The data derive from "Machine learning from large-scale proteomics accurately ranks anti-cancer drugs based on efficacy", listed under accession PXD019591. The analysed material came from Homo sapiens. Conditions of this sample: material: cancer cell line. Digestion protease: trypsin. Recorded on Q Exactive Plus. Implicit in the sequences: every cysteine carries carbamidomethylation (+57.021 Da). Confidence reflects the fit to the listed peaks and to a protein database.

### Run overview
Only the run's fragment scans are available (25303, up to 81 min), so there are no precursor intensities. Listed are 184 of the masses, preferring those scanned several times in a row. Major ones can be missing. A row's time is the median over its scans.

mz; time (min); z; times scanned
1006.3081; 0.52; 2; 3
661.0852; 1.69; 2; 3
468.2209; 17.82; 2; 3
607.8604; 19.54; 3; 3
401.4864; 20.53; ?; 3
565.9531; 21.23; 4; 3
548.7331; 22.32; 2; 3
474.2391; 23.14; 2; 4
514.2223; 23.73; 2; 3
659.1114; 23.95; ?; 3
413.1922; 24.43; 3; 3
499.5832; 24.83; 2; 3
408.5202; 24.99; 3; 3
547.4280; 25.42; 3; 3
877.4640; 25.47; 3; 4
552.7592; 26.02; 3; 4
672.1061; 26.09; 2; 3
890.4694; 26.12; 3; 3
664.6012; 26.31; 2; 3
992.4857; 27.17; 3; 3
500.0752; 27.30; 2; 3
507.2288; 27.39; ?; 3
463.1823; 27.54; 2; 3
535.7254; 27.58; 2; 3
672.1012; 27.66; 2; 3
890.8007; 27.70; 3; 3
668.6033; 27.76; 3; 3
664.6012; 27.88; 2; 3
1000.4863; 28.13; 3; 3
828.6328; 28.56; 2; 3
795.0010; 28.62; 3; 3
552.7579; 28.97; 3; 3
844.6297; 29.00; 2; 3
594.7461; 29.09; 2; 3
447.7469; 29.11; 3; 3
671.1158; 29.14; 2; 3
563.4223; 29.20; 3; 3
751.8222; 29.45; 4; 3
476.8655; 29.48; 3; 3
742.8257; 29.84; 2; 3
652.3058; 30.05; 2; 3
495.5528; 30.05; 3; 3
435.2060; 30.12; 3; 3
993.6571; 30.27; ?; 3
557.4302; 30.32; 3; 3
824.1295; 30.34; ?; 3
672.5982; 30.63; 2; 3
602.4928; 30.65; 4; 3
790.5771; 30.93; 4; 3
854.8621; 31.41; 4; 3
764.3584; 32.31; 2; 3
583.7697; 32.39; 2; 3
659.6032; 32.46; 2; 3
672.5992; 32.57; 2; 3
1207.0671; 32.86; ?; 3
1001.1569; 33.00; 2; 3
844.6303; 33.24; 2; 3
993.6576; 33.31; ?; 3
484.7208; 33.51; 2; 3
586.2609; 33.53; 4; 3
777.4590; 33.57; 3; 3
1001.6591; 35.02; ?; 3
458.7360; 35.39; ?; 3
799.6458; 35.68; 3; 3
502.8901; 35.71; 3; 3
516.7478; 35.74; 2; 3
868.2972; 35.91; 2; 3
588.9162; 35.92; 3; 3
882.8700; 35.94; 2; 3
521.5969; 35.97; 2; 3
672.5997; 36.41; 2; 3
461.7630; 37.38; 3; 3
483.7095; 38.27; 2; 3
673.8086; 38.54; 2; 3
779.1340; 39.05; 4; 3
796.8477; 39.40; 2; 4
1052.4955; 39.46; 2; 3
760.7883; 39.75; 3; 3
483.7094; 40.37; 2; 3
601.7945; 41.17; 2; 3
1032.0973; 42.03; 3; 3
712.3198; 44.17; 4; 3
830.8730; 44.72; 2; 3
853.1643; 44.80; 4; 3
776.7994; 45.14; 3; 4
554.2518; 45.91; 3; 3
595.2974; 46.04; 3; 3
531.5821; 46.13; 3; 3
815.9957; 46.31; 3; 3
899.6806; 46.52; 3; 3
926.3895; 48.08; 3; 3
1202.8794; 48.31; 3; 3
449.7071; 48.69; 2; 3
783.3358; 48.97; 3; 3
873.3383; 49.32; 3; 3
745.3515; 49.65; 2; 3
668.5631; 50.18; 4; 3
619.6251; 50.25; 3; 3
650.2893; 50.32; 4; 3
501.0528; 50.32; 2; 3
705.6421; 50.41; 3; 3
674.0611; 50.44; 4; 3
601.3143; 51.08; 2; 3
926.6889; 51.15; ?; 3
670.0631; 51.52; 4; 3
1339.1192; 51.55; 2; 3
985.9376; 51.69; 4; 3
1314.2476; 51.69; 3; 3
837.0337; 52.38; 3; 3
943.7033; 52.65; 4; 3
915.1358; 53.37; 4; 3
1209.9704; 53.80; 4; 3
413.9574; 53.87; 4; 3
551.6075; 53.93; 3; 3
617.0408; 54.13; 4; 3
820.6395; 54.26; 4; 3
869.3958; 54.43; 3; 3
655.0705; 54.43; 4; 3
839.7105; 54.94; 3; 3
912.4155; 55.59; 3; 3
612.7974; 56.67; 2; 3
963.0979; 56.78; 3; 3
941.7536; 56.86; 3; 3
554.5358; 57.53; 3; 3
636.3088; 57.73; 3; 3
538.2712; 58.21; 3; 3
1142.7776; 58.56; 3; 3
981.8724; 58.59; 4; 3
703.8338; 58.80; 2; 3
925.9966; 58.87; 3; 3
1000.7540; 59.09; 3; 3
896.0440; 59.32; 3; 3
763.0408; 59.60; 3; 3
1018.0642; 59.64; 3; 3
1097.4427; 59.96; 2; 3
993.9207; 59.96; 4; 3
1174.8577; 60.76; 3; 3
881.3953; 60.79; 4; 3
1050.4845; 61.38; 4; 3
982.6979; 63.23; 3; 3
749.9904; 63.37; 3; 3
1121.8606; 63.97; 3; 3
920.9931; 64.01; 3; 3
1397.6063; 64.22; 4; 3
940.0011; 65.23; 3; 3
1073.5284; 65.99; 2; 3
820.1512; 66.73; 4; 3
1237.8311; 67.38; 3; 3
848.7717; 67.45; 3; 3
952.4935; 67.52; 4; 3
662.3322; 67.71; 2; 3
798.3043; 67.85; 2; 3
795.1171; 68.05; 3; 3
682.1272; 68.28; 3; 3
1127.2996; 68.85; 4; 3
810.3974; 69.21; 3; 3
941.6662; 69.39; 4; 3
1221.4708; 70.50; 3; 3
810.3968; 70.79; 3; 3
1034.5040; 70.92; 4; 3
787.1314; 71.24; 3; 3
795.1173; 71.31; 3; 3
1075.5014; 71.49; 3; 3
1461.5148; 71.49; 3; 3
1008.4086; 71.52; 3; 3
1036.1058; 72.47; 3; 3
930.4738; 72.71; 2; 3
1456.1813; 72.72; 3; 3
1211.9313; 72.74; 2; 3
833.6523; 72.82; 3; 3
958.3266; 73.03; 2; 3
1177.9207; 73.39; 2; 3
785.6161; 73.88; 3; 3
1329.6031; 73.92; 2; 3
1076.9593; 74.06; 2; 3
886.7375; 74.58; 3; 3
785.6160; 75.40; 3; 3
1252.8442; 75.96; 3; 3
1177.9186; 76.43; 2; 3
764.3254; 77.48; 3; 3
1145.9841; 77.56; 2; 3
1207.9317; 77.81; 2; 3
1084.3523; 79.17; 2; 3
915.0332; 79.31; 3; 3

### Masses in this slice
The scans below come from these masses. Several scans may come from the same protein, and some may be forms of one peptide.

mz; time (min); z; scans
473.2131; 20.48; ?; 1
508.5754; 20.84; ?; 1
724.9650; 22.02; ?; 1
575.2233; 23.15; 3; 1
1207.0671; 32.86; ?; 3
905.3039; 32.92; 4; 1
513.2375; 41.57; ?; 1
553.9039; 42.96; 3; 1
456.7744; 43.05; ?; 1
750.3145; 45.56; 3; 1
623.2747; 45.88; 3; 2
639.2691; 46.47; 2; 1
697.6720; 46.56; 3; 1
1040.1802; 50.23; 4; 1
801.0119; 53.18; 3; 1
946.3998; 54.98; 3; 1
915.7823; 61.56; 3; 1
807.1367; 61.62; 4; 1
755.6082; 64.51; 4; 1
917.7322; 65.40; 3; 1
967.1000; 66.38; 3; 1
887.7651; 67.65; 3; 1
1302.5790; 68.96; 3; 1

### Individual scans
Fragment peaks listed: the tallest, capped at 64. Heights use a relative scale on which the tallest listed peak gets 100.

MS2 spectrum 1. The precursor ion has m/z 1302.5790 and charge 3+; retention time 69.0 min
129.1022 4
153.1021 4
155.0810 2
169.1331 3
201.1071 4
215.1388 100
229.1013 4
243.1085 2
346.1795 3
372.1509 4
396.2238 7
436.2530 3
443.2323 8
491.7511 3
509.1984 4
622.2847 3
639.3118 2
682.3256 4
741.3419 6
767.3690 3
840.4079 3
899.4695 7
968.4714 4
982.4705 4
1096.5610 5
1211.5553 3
Assignment: QNEPGLQTEDVQKPPLQMDNSVFLDDDS[Phospho]NQPMPV (unlikely, 30%); or QNEPGLQTEDVQKPPLQMDNS[Phospho]VFLDDDSNQPMPV (unlikely, 25%)
Fragment annotation (best match):
mz,ion
155.0810,int PG
201.1071,int PM-CO
215.1388,y2
229.1013,int PM
243.1085,b2
346.1795,y3
372.1509,b3
396.2238,int PGLQ
436.2530,int PPLQ
443.2323,y4
509.1984,b5-NH3
622.2847,b6-NH3
639.3118,b6
682.3256,int PPLQMD
767.3690,b7
1211.5553,b11

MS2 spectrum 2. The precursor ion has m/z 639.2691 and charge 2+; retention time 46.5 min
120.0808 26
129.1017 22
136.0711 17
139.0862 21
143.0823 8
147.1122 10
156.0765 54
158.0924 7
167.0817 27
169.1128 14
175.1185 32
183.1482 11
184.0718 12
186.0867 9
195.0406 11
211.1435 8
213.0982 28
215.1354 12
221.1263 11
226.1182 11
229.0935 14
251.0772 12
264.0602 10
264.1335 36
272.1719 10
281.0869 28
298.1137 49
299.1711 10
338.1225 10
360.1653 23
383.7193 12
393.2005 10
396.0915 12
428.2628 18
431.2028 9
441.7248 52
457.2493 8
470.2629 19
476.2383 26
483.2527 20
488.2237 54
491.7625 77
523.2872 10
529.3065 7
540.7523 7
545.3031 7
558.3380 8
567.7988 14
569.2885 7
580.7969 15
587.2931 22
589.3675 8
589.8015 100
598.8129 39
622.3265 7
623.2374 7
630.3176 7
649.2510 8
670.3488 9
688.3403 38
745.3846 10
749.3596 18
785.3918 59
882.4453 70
Assignment: NNS[Phospho]PPTVGAFGH (confident, 99%)
Fragment annotation:
mz,ion
120.0808,Imm-F
156.0765,y1
213.0982,y2
229.0935,b2
298.1137,b3-H3PO4
360.1653,y3
393.2005,y8++
396.0915,b3
431.2028,y4
441.7248,y9++
476.2383,y10-H3PO4++
488.2237,y5
523.2872,int PPTVGA
587.2931,y6
688.3403,y7
749.3596,b8-H3PO4
785.3918,y8
882.4453,y9

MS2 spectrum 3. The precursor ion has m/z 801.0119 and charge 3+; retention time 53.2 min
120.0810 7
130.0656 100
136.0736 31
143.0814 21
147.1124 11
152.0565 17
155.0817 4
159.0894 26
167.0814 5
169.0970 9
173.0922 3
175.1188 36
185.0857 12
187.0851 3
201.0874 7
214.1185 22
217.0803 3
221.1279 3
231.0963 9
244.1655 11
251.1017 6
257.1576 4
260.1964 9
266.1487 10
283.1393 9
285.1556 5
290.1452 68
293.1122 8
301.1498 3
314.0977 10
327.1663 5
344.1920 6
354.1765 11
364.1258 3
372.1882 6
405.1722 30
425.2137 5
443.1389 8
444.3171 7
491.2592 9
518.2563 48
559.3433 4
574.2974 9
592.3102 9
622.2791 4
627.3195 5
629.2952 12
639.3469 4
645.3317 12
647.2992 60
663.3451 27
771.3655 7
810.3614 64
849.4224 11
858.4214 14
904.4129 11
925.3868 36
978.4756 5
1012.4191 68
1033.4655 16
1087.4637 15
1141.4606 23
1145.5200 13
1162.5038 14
Assignment: not identified

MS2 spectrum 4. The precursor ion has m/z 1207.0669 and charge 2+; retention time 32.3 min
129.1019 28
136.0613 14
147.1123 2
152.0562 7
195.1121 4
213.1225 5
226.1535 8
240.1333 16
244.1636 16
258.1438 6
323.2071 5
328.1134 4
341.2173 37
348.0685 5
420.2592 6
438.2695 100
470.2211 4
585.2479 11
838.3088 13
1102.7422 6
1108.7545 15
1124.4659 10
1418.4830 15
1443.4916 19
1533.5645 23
Assignment: KPS[Phospho]AEMNRITTKEATSSCPPK (unlikely, 25%); or KPSAEMNRITTKEATS[Phospho]SCPPK (unlikely, 25%); or KPSAEMNRITTKEATSS[Phospho]CPPK (unlikely, 15%); or KPSAEMNRITTKEAT[Phospho]SSCPPK (unlikely, 10%)
Fragment annotation (best match):
mz,ion
129.1019,y1-H2O
147.1123,y1
226.1535,b2
244.1636,y2
323.2071,y3-H2O
341.2173,y3
838.3088,b7

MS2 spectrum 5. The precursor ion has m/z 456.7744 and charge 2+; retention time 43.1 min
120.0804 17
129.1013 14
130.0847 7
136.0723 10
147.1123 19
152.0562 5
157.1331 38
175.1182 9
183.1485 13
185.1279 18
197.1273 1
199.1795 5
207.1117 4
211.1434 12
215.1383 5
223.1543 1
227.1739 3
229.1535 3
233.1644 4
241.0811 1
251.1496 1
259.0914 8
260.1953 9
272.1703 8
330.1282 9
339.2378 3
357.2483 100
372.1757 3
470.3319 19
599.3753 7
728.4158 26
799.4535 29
Assignment: LAEEIPLK (confident, 99%)
Fragment annotation:
mz,ion
129.1013,y1-H2O
130.0847,y1-NH3
147.1123,y1
157.1331,a2
183.1485,int IP-CO
185.1279,b2
211.1434,int IP
241.0811,int EE-H2O
259.0914,int EE
260.1953,y2
330.1282,int AEE
339.2378,y3-H2O
357.2483,y3
372.1757,int EEI
470.3319,y4
599.3753,y5
728.4158,y6
799.4535,y7

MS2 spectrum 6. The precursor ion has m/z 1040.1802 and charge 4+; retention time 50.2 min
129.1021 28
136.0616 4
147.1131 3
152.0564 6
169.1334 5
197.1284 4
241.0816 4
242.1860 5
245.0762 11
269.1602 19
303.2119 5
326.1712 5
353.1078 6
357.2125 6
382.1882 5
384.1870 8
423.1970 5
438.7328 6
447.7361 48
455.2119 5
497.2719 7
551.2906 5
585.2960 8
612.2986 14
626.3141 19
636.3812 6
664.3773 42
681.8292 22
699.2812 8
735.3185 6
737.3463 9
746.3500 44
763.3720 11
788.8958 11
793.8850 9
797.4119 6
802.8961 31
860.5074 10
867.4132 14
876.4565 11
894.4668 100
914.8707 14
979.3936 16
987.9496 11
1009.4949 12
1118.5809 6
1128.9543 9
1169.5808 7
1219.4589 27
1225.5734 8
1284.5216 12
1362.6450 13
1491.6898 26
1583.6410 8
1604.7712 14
Assignment: LKDLGHPVEEEDELES[Phospho]GDQEDEDDESEDPGKDLDHI (confident, 99%)
Fragment annotation:
mz,ion
169.1334,int PV-CO
197.1284,int PV
242.1860,b2
245.0762,int ED
269.1602,y2
326.1712,int PVE
357.2125,b3
384.1870,y3
423.1970,int DLGH
438.7328,y8-H2O++
447.7361,y8++
455.2119,int PVEE
497.2719,y4
612.2986,y5
626.3141,int PGKDLD
636.3812,a6
664.3773,b6
681.8292,b12++
699.2812,int PVEEED
735.3185,y13++
737.3463,b13-H2O++
746.3500,b13++
793.8850,b14-H2O++
797.4119,y7
802.8961,b14++
867.4132,b15++
876.4565,y8-H2O
894.4668,y8
914.8707,y16++
979.3936,y17++
987.9496,b18-H3PO4++
1009.4949,y9
1118.5809,b10
1225.5734,y11
1362.6450,b12
1491.6898,b13
1583.6410,b28-H3PO4++
1604.7712,b14

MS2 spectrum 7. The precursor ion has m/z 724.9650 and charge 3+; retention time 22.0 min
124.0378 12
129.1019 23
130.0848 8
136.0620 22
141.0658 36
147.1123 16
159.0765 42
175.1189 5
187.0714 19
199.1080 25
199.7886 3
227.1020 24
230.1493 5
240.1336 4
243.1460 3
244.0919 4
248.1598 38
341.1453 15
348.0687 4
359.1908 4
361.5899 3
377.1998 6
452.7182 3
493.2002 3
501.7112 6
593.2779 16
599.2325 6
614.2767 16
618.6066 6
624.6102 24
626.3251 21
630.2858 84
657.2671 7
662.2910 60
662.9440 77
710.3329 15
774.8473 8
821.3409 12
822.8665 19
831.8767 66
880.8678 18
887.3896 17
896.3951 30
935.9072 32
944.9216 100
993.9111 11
Assignment: GEPENEEKEENKS[Phospho]SEETK (likely, 80%); or GEPENEEKEENKSS[Phospho]EETK (unlikely, 15%)
Fragment annotation (best match):
mz,ion
129.1019,y1-H2O
130.0848,y1-NH3
147.1123,y1
159.0765,a2
187.0714,b2
199.1080,int EP-CO
227.1020,int EP
230.1493,y2-H2O
243.1460,int NK
244.0919,int EN
248.1598,y2
341.1453,int PEN
359.1908,y3-H2O
377.1998,y3
452.7182,y8-H3PO4++
493.2002,y8-NH3++
501.7112,y8++
593.2779,y5
599.2325,int PENEE
662.2910,y6-H3PO4
662.9440,y16+++
710.3329,y12-H3PO4++
774.8473,y13-H3PO4++
831.8767,y14-H3PO4++
880.8678,y14++
896.3951,y15-H3PO4++
944.9216,y16-H3PO4++
993.9111,y16++

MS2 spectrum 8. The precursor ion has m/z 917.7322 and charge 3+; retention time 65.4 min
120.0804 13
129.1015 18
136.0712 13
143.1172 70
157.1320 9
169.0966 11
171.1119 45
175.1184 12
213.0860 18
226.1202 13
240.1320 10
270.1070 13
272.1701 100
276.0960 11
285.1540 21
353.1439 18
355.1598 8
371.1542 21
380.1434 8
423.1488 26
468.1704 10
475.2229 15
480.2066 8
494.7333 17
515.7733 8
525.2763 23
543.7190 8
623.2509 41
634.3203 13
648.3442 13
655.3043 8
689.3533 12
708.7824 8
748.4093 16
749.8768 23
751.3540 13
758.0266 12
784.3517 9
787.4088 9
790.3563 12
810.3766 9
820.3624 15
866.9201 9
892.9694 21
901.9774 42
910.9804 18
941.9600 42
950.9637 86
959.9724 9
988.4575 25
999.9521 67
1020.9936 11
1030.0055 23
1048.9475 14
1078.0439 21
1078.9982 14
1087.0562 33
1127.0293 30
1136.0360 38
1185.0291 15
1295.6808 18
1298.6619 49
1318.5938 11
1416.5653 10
Assignment: GLNPDGTPALSTLGGFS[Phospho]PAS[Phospho]KPSS[Phospho]PR (likely, 80%); or GLNPDGTPALSTLGGFS[Phospho]PAS[Phospho]KPS[Phospho]SPR (unlikely, 10%)
Fragment annotation (best match):
mz,ion
120.0804,Imm-F
143.1172,a2
169.0966,int PA
171.1119,b2
175.1184,y1
213.0860,int PD
270.1070,int PDG
272.1701,y2
285.1540,b3
371.1542,int PDGT
480.2066,b5-NH3
494.7333,y9-H3PO4++
525.2763,y5-H3PO4
543.7190,y9++
623.2509,y5
655.3043,b7
708.7824,y13-H3PO4++
820.3624,y7-H3PO4
988.4575,y9-H3PO4
999.9521,y19-H3PO4++
1048.9475,y19++
1185.0291,y23-H3PO4++
1416.5653,y13-H3PO4

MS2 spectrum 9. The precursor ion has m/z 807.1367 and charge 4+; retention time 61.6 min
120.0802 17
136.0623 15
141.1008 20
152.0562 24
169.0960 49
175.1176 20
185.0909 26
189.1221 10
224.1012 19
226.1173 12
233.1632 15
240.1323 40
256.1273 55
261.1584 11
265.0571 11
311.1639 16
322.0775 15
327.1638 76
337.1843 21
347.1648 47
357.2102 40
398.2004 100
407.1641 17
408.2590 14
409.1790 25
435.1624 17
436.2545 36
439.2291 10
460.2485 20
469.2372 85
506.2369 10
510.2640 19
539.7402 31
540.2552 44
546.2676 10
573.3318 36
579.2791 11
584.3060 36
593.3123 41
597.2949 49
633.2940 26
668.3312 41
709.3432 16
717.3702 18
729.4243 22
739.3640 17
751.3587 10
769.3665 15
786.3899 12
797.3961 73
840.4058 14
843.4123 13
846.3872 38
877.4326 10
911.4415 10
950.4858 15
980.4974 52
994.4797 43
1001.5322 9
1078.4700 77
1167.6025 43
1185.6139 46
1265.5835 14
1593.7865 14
Assignment: [Acetyl]-AAAAAAAGAAGSAAPAAAAGAPGSGGAPS[Phospho]GSQGVLIGDR (likely, 75%); or [Acetyl]-AAAAAAAGAAGSAAPAAAAGAPGSGGAPSGS[Phospho]QGVLIGDR (unlikely, 10%)
Fragment annotation (best match):
mz,ion
141.1008,int AP-CO
169.0960,int AP
175.1176,y1
185.0909,b2
226.1173,int GAP
240.1323,int AAP
256.1273,b3
265.0571,int PS[Phospho]
322.0775,int PS[Phospho]G
327.1638,b4
347.1648,y3
398.2004,b5
439.2291,int PAAAAG
460.2485,y4
469.2372,b6
573.3318,y5
579.2791,b8-H2O
584.3060,y12-H3PO4++
597.2949,b8
633.2940,y12++
668.3312,b9
729.4243,y7
739.3640,b10
797.3961,y18-H3PO4++
846.3872,y18++
1001.5322,y10
1167.6025,y12-H3PO4
1265.5835,y12
1593.7865,y18-H3PO4

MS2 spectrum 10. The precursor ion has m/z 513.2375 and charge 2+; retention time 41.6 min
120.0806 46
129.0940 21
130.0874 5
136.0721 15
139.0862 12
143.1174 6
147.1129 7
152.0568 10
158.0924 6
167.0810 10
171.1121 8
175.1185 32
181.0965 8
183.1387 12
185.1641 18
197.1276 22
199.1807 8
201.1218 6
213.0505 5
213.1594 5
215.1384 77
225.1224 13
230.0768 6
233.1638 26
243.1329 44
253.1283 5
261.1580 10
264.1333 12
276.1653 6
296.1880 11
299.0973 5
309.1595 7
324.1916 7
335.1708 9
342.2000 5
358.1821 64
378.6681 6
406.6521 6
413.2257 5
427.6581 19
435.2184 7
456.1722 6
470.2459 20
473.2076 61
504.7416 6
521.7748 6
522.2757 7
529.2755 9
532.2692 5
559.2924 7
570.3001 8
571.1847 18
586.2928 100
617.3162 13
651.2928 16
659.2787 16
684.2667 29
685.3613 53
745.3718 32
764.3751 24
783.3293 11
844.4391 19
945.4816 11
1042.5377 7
Assignment: ELVLDNS[Phospho]R (confident, 99%)
Fragment annotation:
mz,ion
158.0924,y1-NH3
175.1185,y1
185.1641,int LV-CO
213.1594,int LV
215.1384,a2
225.1224,b2-H2O
230.0768,int DN
243.1329,b2
324.1916,b3-H2O
342.2000,b3
358.1821,y3-H3PO4
473.2076,y4-H3PO4
571.1847,y4
586.2928,y5-H3PO4
684.2667,y5
685.3613,y6-H3PO4
783.3293,y6

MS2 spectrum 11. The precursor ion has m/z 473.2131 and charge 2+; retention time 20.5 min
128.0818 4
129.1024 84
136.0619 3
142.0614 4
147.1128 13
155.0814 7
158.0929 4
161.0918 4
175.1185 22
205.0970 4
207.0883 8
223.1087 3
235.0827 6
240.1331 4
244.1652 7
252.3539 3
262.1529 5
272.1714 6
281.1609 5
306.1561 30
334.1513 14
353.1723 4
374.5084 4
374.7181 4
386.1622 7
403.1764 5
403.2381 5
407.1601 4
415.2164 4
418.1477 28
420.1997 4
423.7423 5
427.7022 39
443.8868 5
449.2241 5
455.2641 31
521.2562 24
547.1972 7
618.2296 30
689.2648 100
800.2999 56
Assignment: KQAAEY[Phospho]R (confident, 99%)
Fragment annotation:
mz,ion
158.0929,y1-NH3
175.1185,y1
240.1331,b2-NH3
386.1622,b6++
418.1477,y2
547.1972,y3
618.2296,y4
689.2648,y5
800.2999,y6-NH3

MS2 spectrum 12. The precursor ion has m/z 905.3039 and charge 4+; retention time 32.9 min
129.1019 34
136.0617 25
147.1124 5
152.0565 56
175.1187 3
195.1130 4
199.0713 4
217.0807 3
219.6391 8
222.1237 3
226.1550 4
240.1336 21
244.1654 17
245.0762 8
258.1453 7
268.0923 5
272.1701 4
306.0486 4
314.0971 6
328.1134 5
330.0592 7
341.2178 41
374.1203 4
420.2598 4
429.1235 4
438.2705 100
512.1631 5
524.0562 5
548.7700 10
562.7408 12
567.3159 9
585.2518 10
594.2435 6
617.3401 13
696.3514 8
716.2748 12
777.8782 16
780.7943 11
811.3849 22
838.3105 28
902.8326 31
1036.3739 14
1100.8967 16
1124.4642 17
Assignment: KEPDDSRDEDEDEDES[Phospho]S[Phospho]EEDS[Phospho]EDEEPPPK (probable, 95%)
Fragment annotation:
mz,ion
129.1019,y1-H2O
147.1124,y1
195.1130,int PP
217.0807,int DE-CO
219.6391,y4++
226.1550,y2-H2O
240.1336,b2-H2O
244.1654,y2
245.0762,int DE
258.1453,b2
328.1134,int PDD
341.2178,y3
374.1203,int EDE
420.2598,y4-H2O
438.2705,y4
562.7408,y10-H3PO4++
567.3159,y5
585.2518,b5
594.2435,b10++
696.3514,y6
716.2748,b12++
780.7943,b13++
811.3849,y7
838.3105,b14++
902.8326,b15++
1124.4642,y10-H3PO4

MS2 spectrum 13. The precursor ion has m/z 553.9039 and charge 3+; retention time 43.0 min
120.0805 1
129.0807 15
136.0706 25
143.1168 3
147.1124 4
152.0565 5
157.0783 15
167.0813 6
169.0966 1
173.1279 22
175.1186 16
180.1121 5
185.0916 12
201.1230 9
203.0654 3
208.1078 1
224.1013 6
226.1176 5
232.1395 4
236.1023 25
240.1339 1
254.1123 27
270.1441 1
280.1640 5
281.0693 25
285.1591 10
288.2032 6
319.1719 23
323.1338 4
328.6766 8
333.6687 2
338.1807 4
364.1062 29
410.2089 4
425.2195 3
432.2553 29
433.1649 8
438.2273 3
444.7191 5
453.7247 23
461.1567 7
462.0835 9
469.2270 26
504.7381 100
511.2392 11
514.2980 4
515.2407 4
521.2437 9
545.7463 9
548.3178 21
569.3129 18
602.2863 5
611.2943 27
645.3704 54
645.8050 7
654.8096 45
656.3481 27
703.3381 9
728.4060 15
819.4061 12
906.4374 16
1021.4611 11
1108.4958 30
Assignment: SS[Phospho]PSLSDSYSHLSGR (likely, 80%); or S[Phospho]SPSLSDSYSHLSGR (unlikely, 20%)
Fragment annotation (best match):
mz,ion
167.0813,int PS-H2O
173.1279,int SL-CO
175.1186,y1
185.0916,int PS
201.1230,int SL
203.0654,int SD
232.1395,y2
254.1123,b3-H3PO4
285.1591,y5++
319.1719,y3
328.6766,y6++
338.1807,int SHL
410.2089,y7++
432.2553,y4
444.7191,y8-H2O++
453.7247,y8++
469.2270,y13+++
511.2392,y9++
521.2437,prec-H3PO4+++
545.7463,y10-H2O++
569.3129,y5
602.2863,y11-H2O++
611.2943,y11++
645.8050,y12-H2O++
654.8096,y12++
656.3481,y6
703.3381,y13++
819.4061,y7
906.4374,y8
1021.4611,y9
1108.4958,y10

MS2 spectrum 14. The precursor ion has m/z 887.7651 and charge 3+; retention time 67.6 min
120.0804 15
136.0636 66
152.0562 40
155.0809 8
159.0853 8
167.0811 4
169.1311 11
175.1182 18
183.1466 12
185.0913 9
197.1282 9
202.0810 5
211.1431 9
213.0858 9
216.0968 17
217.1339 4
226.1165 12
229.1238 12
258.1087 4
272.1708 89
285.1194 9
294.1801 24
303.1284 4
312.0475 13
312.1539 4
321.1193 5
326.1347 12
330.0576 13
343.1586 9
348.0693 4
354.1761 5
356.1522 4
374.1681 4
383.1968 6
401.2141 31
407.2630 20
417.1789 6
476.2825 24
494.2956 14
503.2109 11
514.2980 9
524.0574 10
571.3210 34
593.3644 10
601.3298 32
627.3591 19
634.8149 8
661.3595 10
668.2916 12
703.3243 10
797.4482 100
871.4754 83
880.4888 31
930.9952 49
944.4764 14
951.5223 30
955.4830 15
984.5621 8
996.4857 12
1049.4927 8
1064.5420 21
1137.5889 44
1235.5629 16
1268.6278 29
Assignment: TNSAEVTPPVLSVMGEAT[Phospho]PVSIEPR (confident, 99%)
Fragment annotation:
mz,ion
169.1311,int PV-CO
175.1182,y1
197.1282,int PV
202.0810,int NS
216.0968,b2
258.1087,int GEA
272.1708,y2
285.1194,b3-H2O
294.1801,int PPV
303.1284,b3
356.1522,b4-H2O
374.1681,b4
383.1968,y3-H2O
401.2141,y3
407.2630,int PPVL
417.1789,int VMGE
494.2956,int PPVLS
503.2109,b5
514.2980,y4
593.3644,int PPVLSV
601.3298,y5
634.8149,y12-H3PO4++
703.3243,b7
797.4482,y7
880.4888,y8-H3PO4
930.9952,y18-H3PO4++
951.5223,y9-H3PO4
996.4857,b10
1049.4927,y9
1137.5889,y11-H3PO4
1235.5629,y11
1268.6278,y12-H3PO4

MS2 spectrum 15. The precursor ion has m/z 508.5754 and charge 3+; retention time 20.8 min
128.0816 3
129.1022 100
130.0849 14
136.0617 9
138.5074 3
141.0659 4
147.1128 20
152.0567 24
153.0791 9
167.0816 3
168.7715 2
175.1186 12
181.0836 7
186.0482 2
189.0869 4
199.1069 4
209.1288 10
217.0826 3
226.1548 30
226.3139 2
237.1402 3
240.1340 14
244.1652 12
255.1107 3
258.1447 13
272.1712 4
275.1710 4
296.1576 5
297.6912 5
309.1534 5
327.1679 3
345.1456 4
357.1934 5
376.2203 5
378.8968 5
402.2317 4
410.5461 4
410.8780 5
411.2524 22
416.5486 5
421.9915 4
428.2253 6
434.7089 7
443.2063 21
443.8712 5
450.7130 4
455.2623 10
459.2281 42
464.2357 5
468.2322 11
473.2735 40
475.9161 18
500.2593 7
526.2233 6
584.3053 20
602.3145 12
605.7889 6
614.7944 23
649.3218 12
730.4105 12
Assignment: KPSNAS[Phospho]EKEPTQK (probable, 85%); or KPS[Phospho]NASEKEPTQK (unlikely, 15%)
Fragment annotation (best match):
mz,ion
129.1022,y1-H2O
130.0849,y1-NH3
147.1128,y1
209.1288,b2-NH3
226.1548,b2
237.1402,y4++
258.1447,y2-NH3
275.1710,y2
296.1576,b3-NH3
309.1534,int PTQ-H2O
327.1679,int PTQ
357.1934,y6-NH3++
376.2203,y3
455.2623,y4-H2O
473.2735,y4
475.9161,prec-H3PO4+++
500.2593,y9-H3PO4++
526.2233,b9++
584.3053,y5-H2O
602.3145,y5
649.3218,y12-H3PO4++
730.4105,y6

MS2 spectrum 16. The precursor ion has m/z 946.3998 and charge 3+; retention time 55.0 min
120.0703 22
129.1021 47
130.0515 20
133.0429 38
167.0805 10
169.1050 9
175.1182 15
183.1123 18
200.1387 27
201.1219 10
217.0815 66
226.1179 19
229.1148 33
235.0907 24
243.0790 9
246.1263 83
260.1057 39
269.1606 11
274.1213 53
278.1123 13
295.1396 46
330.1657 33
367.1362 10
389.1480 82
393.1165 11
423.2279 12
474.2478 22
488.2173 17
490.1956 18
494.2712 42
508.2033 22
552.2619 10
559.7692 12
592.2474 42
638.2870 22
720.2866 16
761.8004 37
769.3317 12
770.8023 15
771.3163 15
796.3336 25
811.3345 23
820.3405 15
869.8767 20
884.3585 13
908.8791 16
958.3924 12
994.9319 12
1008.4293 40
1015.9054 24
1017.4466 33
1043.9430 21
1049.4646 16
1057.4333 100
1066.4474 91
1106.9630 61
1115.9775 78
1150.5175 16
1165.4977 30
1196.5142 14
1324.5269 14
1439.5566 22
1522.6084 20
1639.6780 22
Assignment: AKS[Phospho]PQPPVEEEDEHFDDTVVCLDT (probable, 90%)
Fragment annotation:
mz,ion
133.0429,Imm-C(cam)
183.1123,b2-NH3
200.1387,b2
201.1219,int TV
217.0815,y2-H2O
226.1179,int PQ
235.0907,y2
246.1263,int CL-CO
260.1057,int VC
269.1606,b3-H3PO4
274.1213,int CL
330.1657,y3-H2O
367.1362,b3
389.1480,int CLD
393.1165,int S[Phospho]PQ
488.2173,int VCLD
490.1956,y4-H2O
494.2712,b5-H3PO4
508.2033,y4
552.2619,int PPVEE
592.2474,b5
769.3317,b7-NH3
958.3924,b16++
1015.9054,b17++
1017.4466,b18-H3PO4++
1057.4333,b18-H2O++
1106.9630,b19-H2O++
1115.9775,b19++
1165.4977,b20++
1196.5142,b21-H3PO4++

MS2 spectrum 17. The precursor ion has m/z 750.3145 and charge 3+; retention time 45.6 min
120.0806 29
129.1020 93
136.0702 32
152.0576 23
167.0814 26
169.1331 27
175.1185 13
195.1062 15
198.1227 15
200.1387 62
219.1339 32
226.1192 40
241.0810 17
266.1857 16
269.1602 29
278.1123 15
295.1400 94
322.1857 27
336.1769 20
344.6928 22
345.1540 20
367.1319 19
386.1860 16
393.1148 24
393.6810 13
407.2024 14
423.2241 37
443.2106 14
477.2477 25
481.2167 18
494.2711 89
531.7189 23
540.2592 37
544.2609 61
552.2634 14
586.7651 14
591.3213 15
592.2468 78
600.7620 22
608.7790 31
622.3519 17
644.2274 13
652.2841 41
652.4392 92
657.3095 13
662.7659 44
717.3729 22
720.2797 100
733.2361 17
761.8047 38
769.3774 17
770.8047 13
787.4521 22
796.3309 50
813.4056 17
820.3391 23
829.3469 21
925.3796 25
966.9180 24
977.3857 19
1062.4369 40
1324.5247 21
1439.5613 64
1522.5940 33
Compared with scan 16, this peptide measures about 588.26 Da lighter. The peaks in common include scan 16's b2, b3 and b5.
Assignment: AKS[Phospho]PQPPVEEEDEHFDDTV (probable, 90%)
Fragment annotation:
mz,ion
120.0806,Imm-F
200.1387,b2
219.1339,y2
269.1602,b3-H3PO4
344.6928,b7-H3PO4++
345.1540,b6++
367.1319,b3
393.1148,int S[Phospho]PQ
393.6810,b7++
423.2241,int PPVE
443.2106,b8++
494.2711,b5-H3PO4
552.2634,int PPVEE
591.3213,b6-H3PO4
592.2468,b5
787.4521,b8-H3PO4
820.3391,y14-H2O++
829.3469,y14++
966.9180,b17-H3PO4++
977.3857,y8

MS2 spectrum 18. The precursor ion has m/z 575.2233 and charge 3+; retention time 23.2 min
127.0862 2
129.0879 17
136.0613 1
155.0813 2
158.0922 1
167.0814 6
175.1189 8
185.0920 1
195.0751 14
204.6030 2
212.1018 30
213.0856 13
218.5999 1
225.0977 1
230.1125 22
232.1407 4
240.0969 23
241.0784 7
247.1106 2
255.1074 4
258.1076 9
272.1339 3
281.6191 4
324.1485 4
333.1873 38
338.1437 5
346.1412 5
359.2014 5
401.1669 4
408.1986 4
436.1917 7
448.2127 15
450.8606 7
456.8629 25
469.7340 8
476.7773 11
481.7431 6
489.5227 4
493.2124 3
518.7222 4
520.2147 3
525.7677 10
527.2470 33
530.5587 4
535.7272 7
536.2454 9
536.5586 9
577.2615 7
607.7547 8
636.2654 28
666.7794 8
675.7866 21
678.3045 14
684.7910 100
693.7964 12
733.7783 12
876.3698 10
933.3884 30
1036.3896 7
Assignment: QEPGGSHGS[Phospho]ETEDTGR (confident, 98%)
Fragment annotation:
mz,ion
127.0862,int PG-CO
155.0813,int PG
158.0922,y1-NH3
175.1189,y1
212.1018,int PGG
225.0977,int SH
230.1125,a2
232.1407,y2
240.0969,b2-H2O
241.0784,b2-NH3
258.1076,b2
333.1873,y3
338.1437,b7-H2O++
436.1917,int PGGSH
448.2127,y4
489.5227,y14+++
493.2124,int PGGSHG
535.7272,y10-H3PO4++
577.2615,y5
607.7547,y12-H3PO4++
636.2654,y13-H3PO4++
678.3045,y6
684.7910,y14-H3PO4++
733.7783,y14++
876.3698,y8-H3PO4
933.3884,y9-H3PO4

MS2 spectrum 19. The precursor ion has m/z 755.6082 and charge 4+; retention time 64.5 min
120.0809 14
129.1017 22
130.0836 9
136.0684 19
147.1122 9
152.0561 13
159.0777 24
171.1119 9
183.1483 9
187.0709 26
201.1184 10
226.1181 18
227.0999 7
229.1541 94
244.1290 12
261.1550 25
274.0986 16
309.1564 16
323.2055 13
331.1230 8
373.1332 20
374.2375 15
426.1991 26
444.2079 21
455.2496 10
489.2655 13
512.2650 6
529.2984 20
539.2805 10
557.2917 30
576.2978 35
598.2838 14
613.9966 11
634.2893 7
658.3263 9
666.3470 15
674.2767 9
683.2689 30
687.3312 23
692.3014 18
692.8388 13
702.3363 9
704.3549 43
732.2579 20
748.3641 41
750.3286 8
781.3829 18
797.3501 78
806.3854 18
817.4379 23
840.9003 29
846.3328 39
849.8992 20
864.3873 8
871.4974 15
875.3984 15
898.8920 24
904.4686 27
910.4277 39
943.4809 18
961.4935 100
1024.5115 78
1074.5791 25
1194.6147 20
Assignment: TGSSS[Phospho]PPGGPPKPGSQLDSMLGSLQSDLNK (possible, 55%); or TGSS[Phospho]SPPGGPPKPGSQLDSMLGSLQSDLNK (unlikely, 15%); or TGS[Phospho]SSPPGGPPKPGSQLDSMLGSLQSDLNK (unlikely, 15%)
Fragment annotation (best match):
mz,ion
129.1017,y1-H2O
147.1122,y1
159.0777,b2
244.1290,y2-NH3
261.1550,y2
309.1564,int PPGG
323.2055,int PPK
331.1230,int QSD
374.2375,y3
444.2079,int SQLD
489.2655,y4
576.2978,y5
598.2838,int PGSQLD
687.3312,y6-NH3
704.3549,y6
750.3286,b16++
817.4379,y7
864.3873,b18++
898.8920,b19-H2O++
904.4686,y8
943.4809,y9-H2O
961.4935,y9
1074.5791,y10

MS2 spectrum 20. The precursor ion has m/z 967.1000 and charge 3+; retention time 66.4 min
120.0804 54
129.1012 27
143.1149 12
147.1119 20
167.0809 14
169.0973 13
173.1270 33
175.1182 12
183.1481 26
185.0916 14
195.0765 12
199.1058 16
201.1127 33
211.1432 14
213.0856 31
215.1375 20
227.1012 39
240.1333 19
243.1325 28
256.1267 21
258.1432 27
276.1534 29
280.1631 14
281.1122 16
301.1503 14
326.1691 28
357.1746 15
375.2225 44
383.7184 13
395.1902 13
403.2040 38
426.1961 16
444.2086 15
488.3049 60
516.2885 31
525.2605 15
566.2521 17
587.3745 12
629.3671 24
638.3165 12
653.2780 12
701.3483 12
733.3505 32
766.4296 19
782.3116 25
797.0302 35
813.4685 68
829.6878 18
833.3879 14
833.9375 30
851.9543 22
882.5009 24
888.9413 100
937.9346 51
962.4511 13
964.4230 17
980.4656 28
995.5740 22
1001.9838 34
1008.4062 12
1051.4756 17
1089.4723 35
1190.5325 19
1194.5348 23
Assignment: LENSVSAPEPDIS[Phospho]EEELS[Phospho]PEVIVEK (confident, 99%)
Fragment annotation:
mz,ion
129.1012,y1-H2O
147.1119,y1
215.1375,a2
243.1325,b2
256.1267,int SAP
258.1432,y2-H2O
276.1534,y2
301.1503,int NSV
326.1691,int PDI
357.1746,b3
375.2225,y3
395.1902,int APEP
426.1961,b4-H2O
444.2086,b4
488.3049,y4
525.2605,b5-H2O
587.3745,y5
701.3483,b7
813.4685,y7
937.9346,y16-H3PO4++
962.4511,y8-H2O
980.4656,y8
995.5740,y9-H3PO4

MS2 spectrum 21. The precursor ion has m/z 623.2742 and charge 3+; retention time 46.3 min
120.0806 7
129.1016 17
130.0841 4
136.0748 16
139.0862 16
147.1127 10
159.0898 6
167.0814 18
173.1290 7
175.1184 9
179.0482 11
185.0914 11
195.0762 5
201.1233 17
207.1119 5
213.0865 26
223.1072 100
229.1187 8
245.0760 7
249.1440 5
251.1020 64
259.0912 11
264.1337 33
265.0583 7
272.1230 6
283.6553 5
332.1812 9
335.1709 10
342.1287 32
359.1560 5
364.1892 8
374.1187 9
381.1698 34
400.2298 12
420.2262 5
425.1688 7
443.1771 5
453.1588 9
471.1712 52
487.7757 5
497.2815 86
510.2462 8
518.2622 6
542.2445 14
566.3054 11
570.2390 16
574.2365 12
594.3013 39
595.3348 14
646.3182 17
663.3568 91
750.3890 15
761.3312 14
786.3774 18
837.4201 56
Assignment: SYIPDEEVSSPS[Phospho]PPQR (confident, 99%)
Fragment annotation:
mz,ion
136.0748,Imm-Y
167.0814,int SP-H2O
175.1184,y1
185.0914,int SP
201.1233,int EV-CO
213.0865,int PD
223.1072,a2
229.1187,int EV
245.0760,int DE
249.1440,y4++
251.1020,b2
259.0912,int EE
265.0583,int PS[Phospho]
272.1230,int SSP
283.6553,y5-H3PO4++
332.1812,y6-H3PO4++
342.1287,int PDE
364.1892,b3
374.1187,int DEE
381.1698,y6++
400.2298,y3
471.1712,int PDEE
497.2815,y4
566.3054,y5-H3PO4
570.2390,int PDEEV
663.3568,y6-H3PO4
750.3890,y7-H3PO4
761.3312,y6
837.4201,y8-H3PO4

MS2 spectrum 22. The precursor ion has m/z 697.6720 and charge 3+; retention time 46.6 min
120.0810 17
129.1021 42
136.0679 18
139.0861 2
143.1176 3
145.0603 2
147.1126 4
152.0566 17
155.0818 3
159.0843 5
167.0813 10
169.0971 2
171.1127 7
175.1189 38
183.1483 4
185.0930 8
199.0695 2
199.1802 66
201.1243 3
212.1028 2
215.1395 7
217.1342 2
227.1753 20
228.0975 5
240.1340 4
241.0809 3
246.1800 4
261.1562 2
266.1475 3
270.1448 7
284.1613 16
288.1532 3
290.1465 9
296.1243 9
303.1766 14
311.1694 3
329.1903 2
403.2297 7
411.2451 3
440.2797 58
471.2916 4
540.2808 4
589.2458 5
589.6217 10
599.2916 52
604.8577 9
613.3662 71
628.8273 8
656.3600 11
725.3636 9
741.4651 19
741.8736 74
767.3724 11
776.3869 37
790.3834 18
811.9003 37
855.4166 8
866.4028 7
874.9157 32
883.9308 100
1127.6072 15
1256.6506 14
Assignment: ILGSAS[Phospho]PEEEQEKPILDR (confident, 99%)
Fragment annotation:
mz,ion
143.1176,int LG-CO
145.0603,int GS
171.1127,int LG
175.1189,y1
199.1802,a2
227.1753,b2
290.1465,y2
403.2297,y3
613.3662,y5
628.8273,y10++
741.4651,y6
741.8736,y12++
776.3869,y13-H3PO4++
811.9003,y14-H3PO4++
855.4166,y15-H3PO4++
883.9308,y16-H3PO4++
1127.6072,y9
1256.6506,y10

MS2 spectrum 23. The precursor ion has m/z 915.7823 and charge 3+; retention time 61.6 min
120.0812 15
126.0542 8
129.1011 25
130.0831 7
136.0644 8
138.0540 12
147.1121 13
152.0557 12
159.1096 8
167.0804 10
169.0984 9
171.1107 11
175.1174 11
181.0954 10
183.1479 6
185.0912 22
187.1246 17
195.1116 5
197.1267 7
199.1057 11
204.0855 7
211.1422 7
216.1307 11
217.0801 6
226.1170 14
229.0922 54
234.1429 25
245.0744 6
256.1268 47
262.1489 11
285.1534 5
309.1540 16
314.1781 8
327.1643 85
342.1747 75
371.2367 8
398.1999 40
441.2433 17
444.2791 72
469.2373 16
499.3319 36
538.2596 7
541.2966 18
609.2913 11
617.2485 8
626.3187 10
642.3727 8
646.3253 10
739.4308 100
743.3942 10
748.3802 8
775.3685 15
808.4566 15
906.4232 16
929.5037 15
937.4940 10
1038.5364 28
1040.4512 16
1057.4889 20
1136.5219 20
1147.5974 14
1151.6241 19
Assignment: NNLVNASDTGAPTQLLTES[Phospho]PPTPLSK (confident, 99%)
Fragment annotation:
mz,ion
129.1011,y1-H2O
130.0831,y1-NH3
147.1121,y1
171.1107,int PT-CO
181.0954,int PT-H2O
183.1479,int PL-CO
195.1116,int PP
199.1057,int PT
211.1422,int PL
216.1307,y2-H2O
217.0801,int DT
226.1170,int GAP
229.0922,b2
234.1429,y2
285.1534,int VNA
309.1540,int PTQ-H2O
314.1781,a3
327.1643,int PTQ
342.1747,b3
398.1999,int APTQ
441.2433,b4
444.2791,y4
538.2596,b5-NH3
609.2913,b6-NH3
626.3187,b6
642.3727,y6
739.4308,y7
808.4566,y8-H3PO4
906.4232,y8
937.4940,y9-H3PO4
1038.5364,y10-H3PO4
1040.4512,b11-NH3
1057.4889,b11
1136.5219,y10
1151.6241,y11-H3PO4

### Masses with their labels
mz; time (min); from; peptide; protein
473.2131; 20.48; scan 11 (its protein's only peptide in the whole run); KQAAEY[Phospho]R; PIK3R1 (rests on one peptide)
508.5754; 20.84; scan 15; KPSNAS[Phospho]EKEPTQK (site uncertain); SASH3
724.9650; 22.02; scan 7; GEPENEEKEENKS[Phospho]SEETK (site uncertain); HP1BP3
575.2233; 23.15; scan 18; QEPGGSHGS[Phospho]ETEDTGR; GPATCH8
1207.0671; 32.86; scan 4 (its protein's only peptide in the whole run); KPS[Phospho]AEMNRITTKEATSSCPPK (only a guess); HSH2D, if the peptide is right (rests on one peptide)
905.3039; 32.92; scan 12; KEPDDSRDEDEDEDES[Phospho]S[Phospho]EEDS[Phospho]EDEEPPPK; HP1BP3
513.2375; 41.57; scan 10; ELVLDNS[Phospho]R; ANP32A
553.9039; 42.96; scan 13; SS[Phospho]PSLSDSYSHLSGR (site uncertain); GIGYF1
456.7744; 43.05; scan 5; LAEEIPLK; IGF2BP2
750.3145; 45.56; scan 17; AKS[Phospho]PQPPVEEEDEHFDDTV; HNRNPU
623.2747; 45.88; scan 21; SYIPDEEVSSPS[Phospho]PPQR; IGF2BP2
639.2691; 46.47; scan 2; NNS[Phospho]PPTVGAFGH; ANKLE2
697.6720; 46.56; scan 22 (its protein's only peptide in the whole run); ILGSAS[Phospho]PEEEQEKPILDR; SZRD1 (rests on one peptide)
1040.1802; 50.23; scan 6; LKDLGHPVEEEDELES[Phospho]GDQEDEDDESEDPGKDLDHI; USO1
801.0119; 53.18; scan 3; unlabelled; -
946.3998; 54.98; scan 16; AKS[Phospho]PQPPVEEEDEHFDDTVVCLDT; HNRNPU
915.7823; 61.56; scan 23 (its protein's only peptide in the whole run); NNLVNASDTGAPTQLLTES[Phospho]PPTPLSK; SP2 (rests on one peptide)
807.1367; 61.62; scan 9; [Acetyl]-AAAAAAAGAAGSAAPAAAAGAPGSGGAPS[Phospho]GSQGVLIGDR (site uncertain); CCNL2
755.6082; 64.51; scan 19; TGSSS[Phospho]PPGGPPKPGSQLDSMLGSLQSDLNK (site uncertain); PXN
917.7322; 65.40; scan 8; GLNPDGTPALSTLGGFS[Phospho]PAS[Phospho]KPSS[Phospho]PR (site uncertain); CCNL1
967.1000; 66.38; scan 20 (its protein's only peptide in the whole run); LENSVSAPEPDIS[Phospho]EEELS[Phospho]PEVIVEK; ZNF184 (rests on one peptide)
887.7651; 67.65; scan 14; TNSAEVTPPVLSVMGEAT[Phospho]PVSIEPR; MIDEAS
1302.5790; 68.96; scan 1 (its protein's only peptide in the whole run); QNEPGLQTEDVQKPPLQMDNSVFLDDDS[Phospho]NQPMPV (only a guess); C1orf174, if the peptide is right (rests on one peptide)

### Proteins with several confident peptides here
- Scans 5 and 21: 2 peptides of Insulin-like growth factor 2 mRNA-binding protein 2 (IGF2BP2, Q9Y6M1). These scans cover residues 153-168 and 271-278 of its 599 residues.
- Scans 7 and 12: 2 peptides of Heterochromatin protein 1-binding protein 3 (HP1BP3, Q5SSJ5). These scans cover residues 98-115 and 426-454 of its 553 residues.
- Scans 16 and 17: 2 peptides of Heterogeneous nuclear ribonucleoprotein U (HNRNPU, Q00839). These scans cover residues 269-292 of its 825 residues.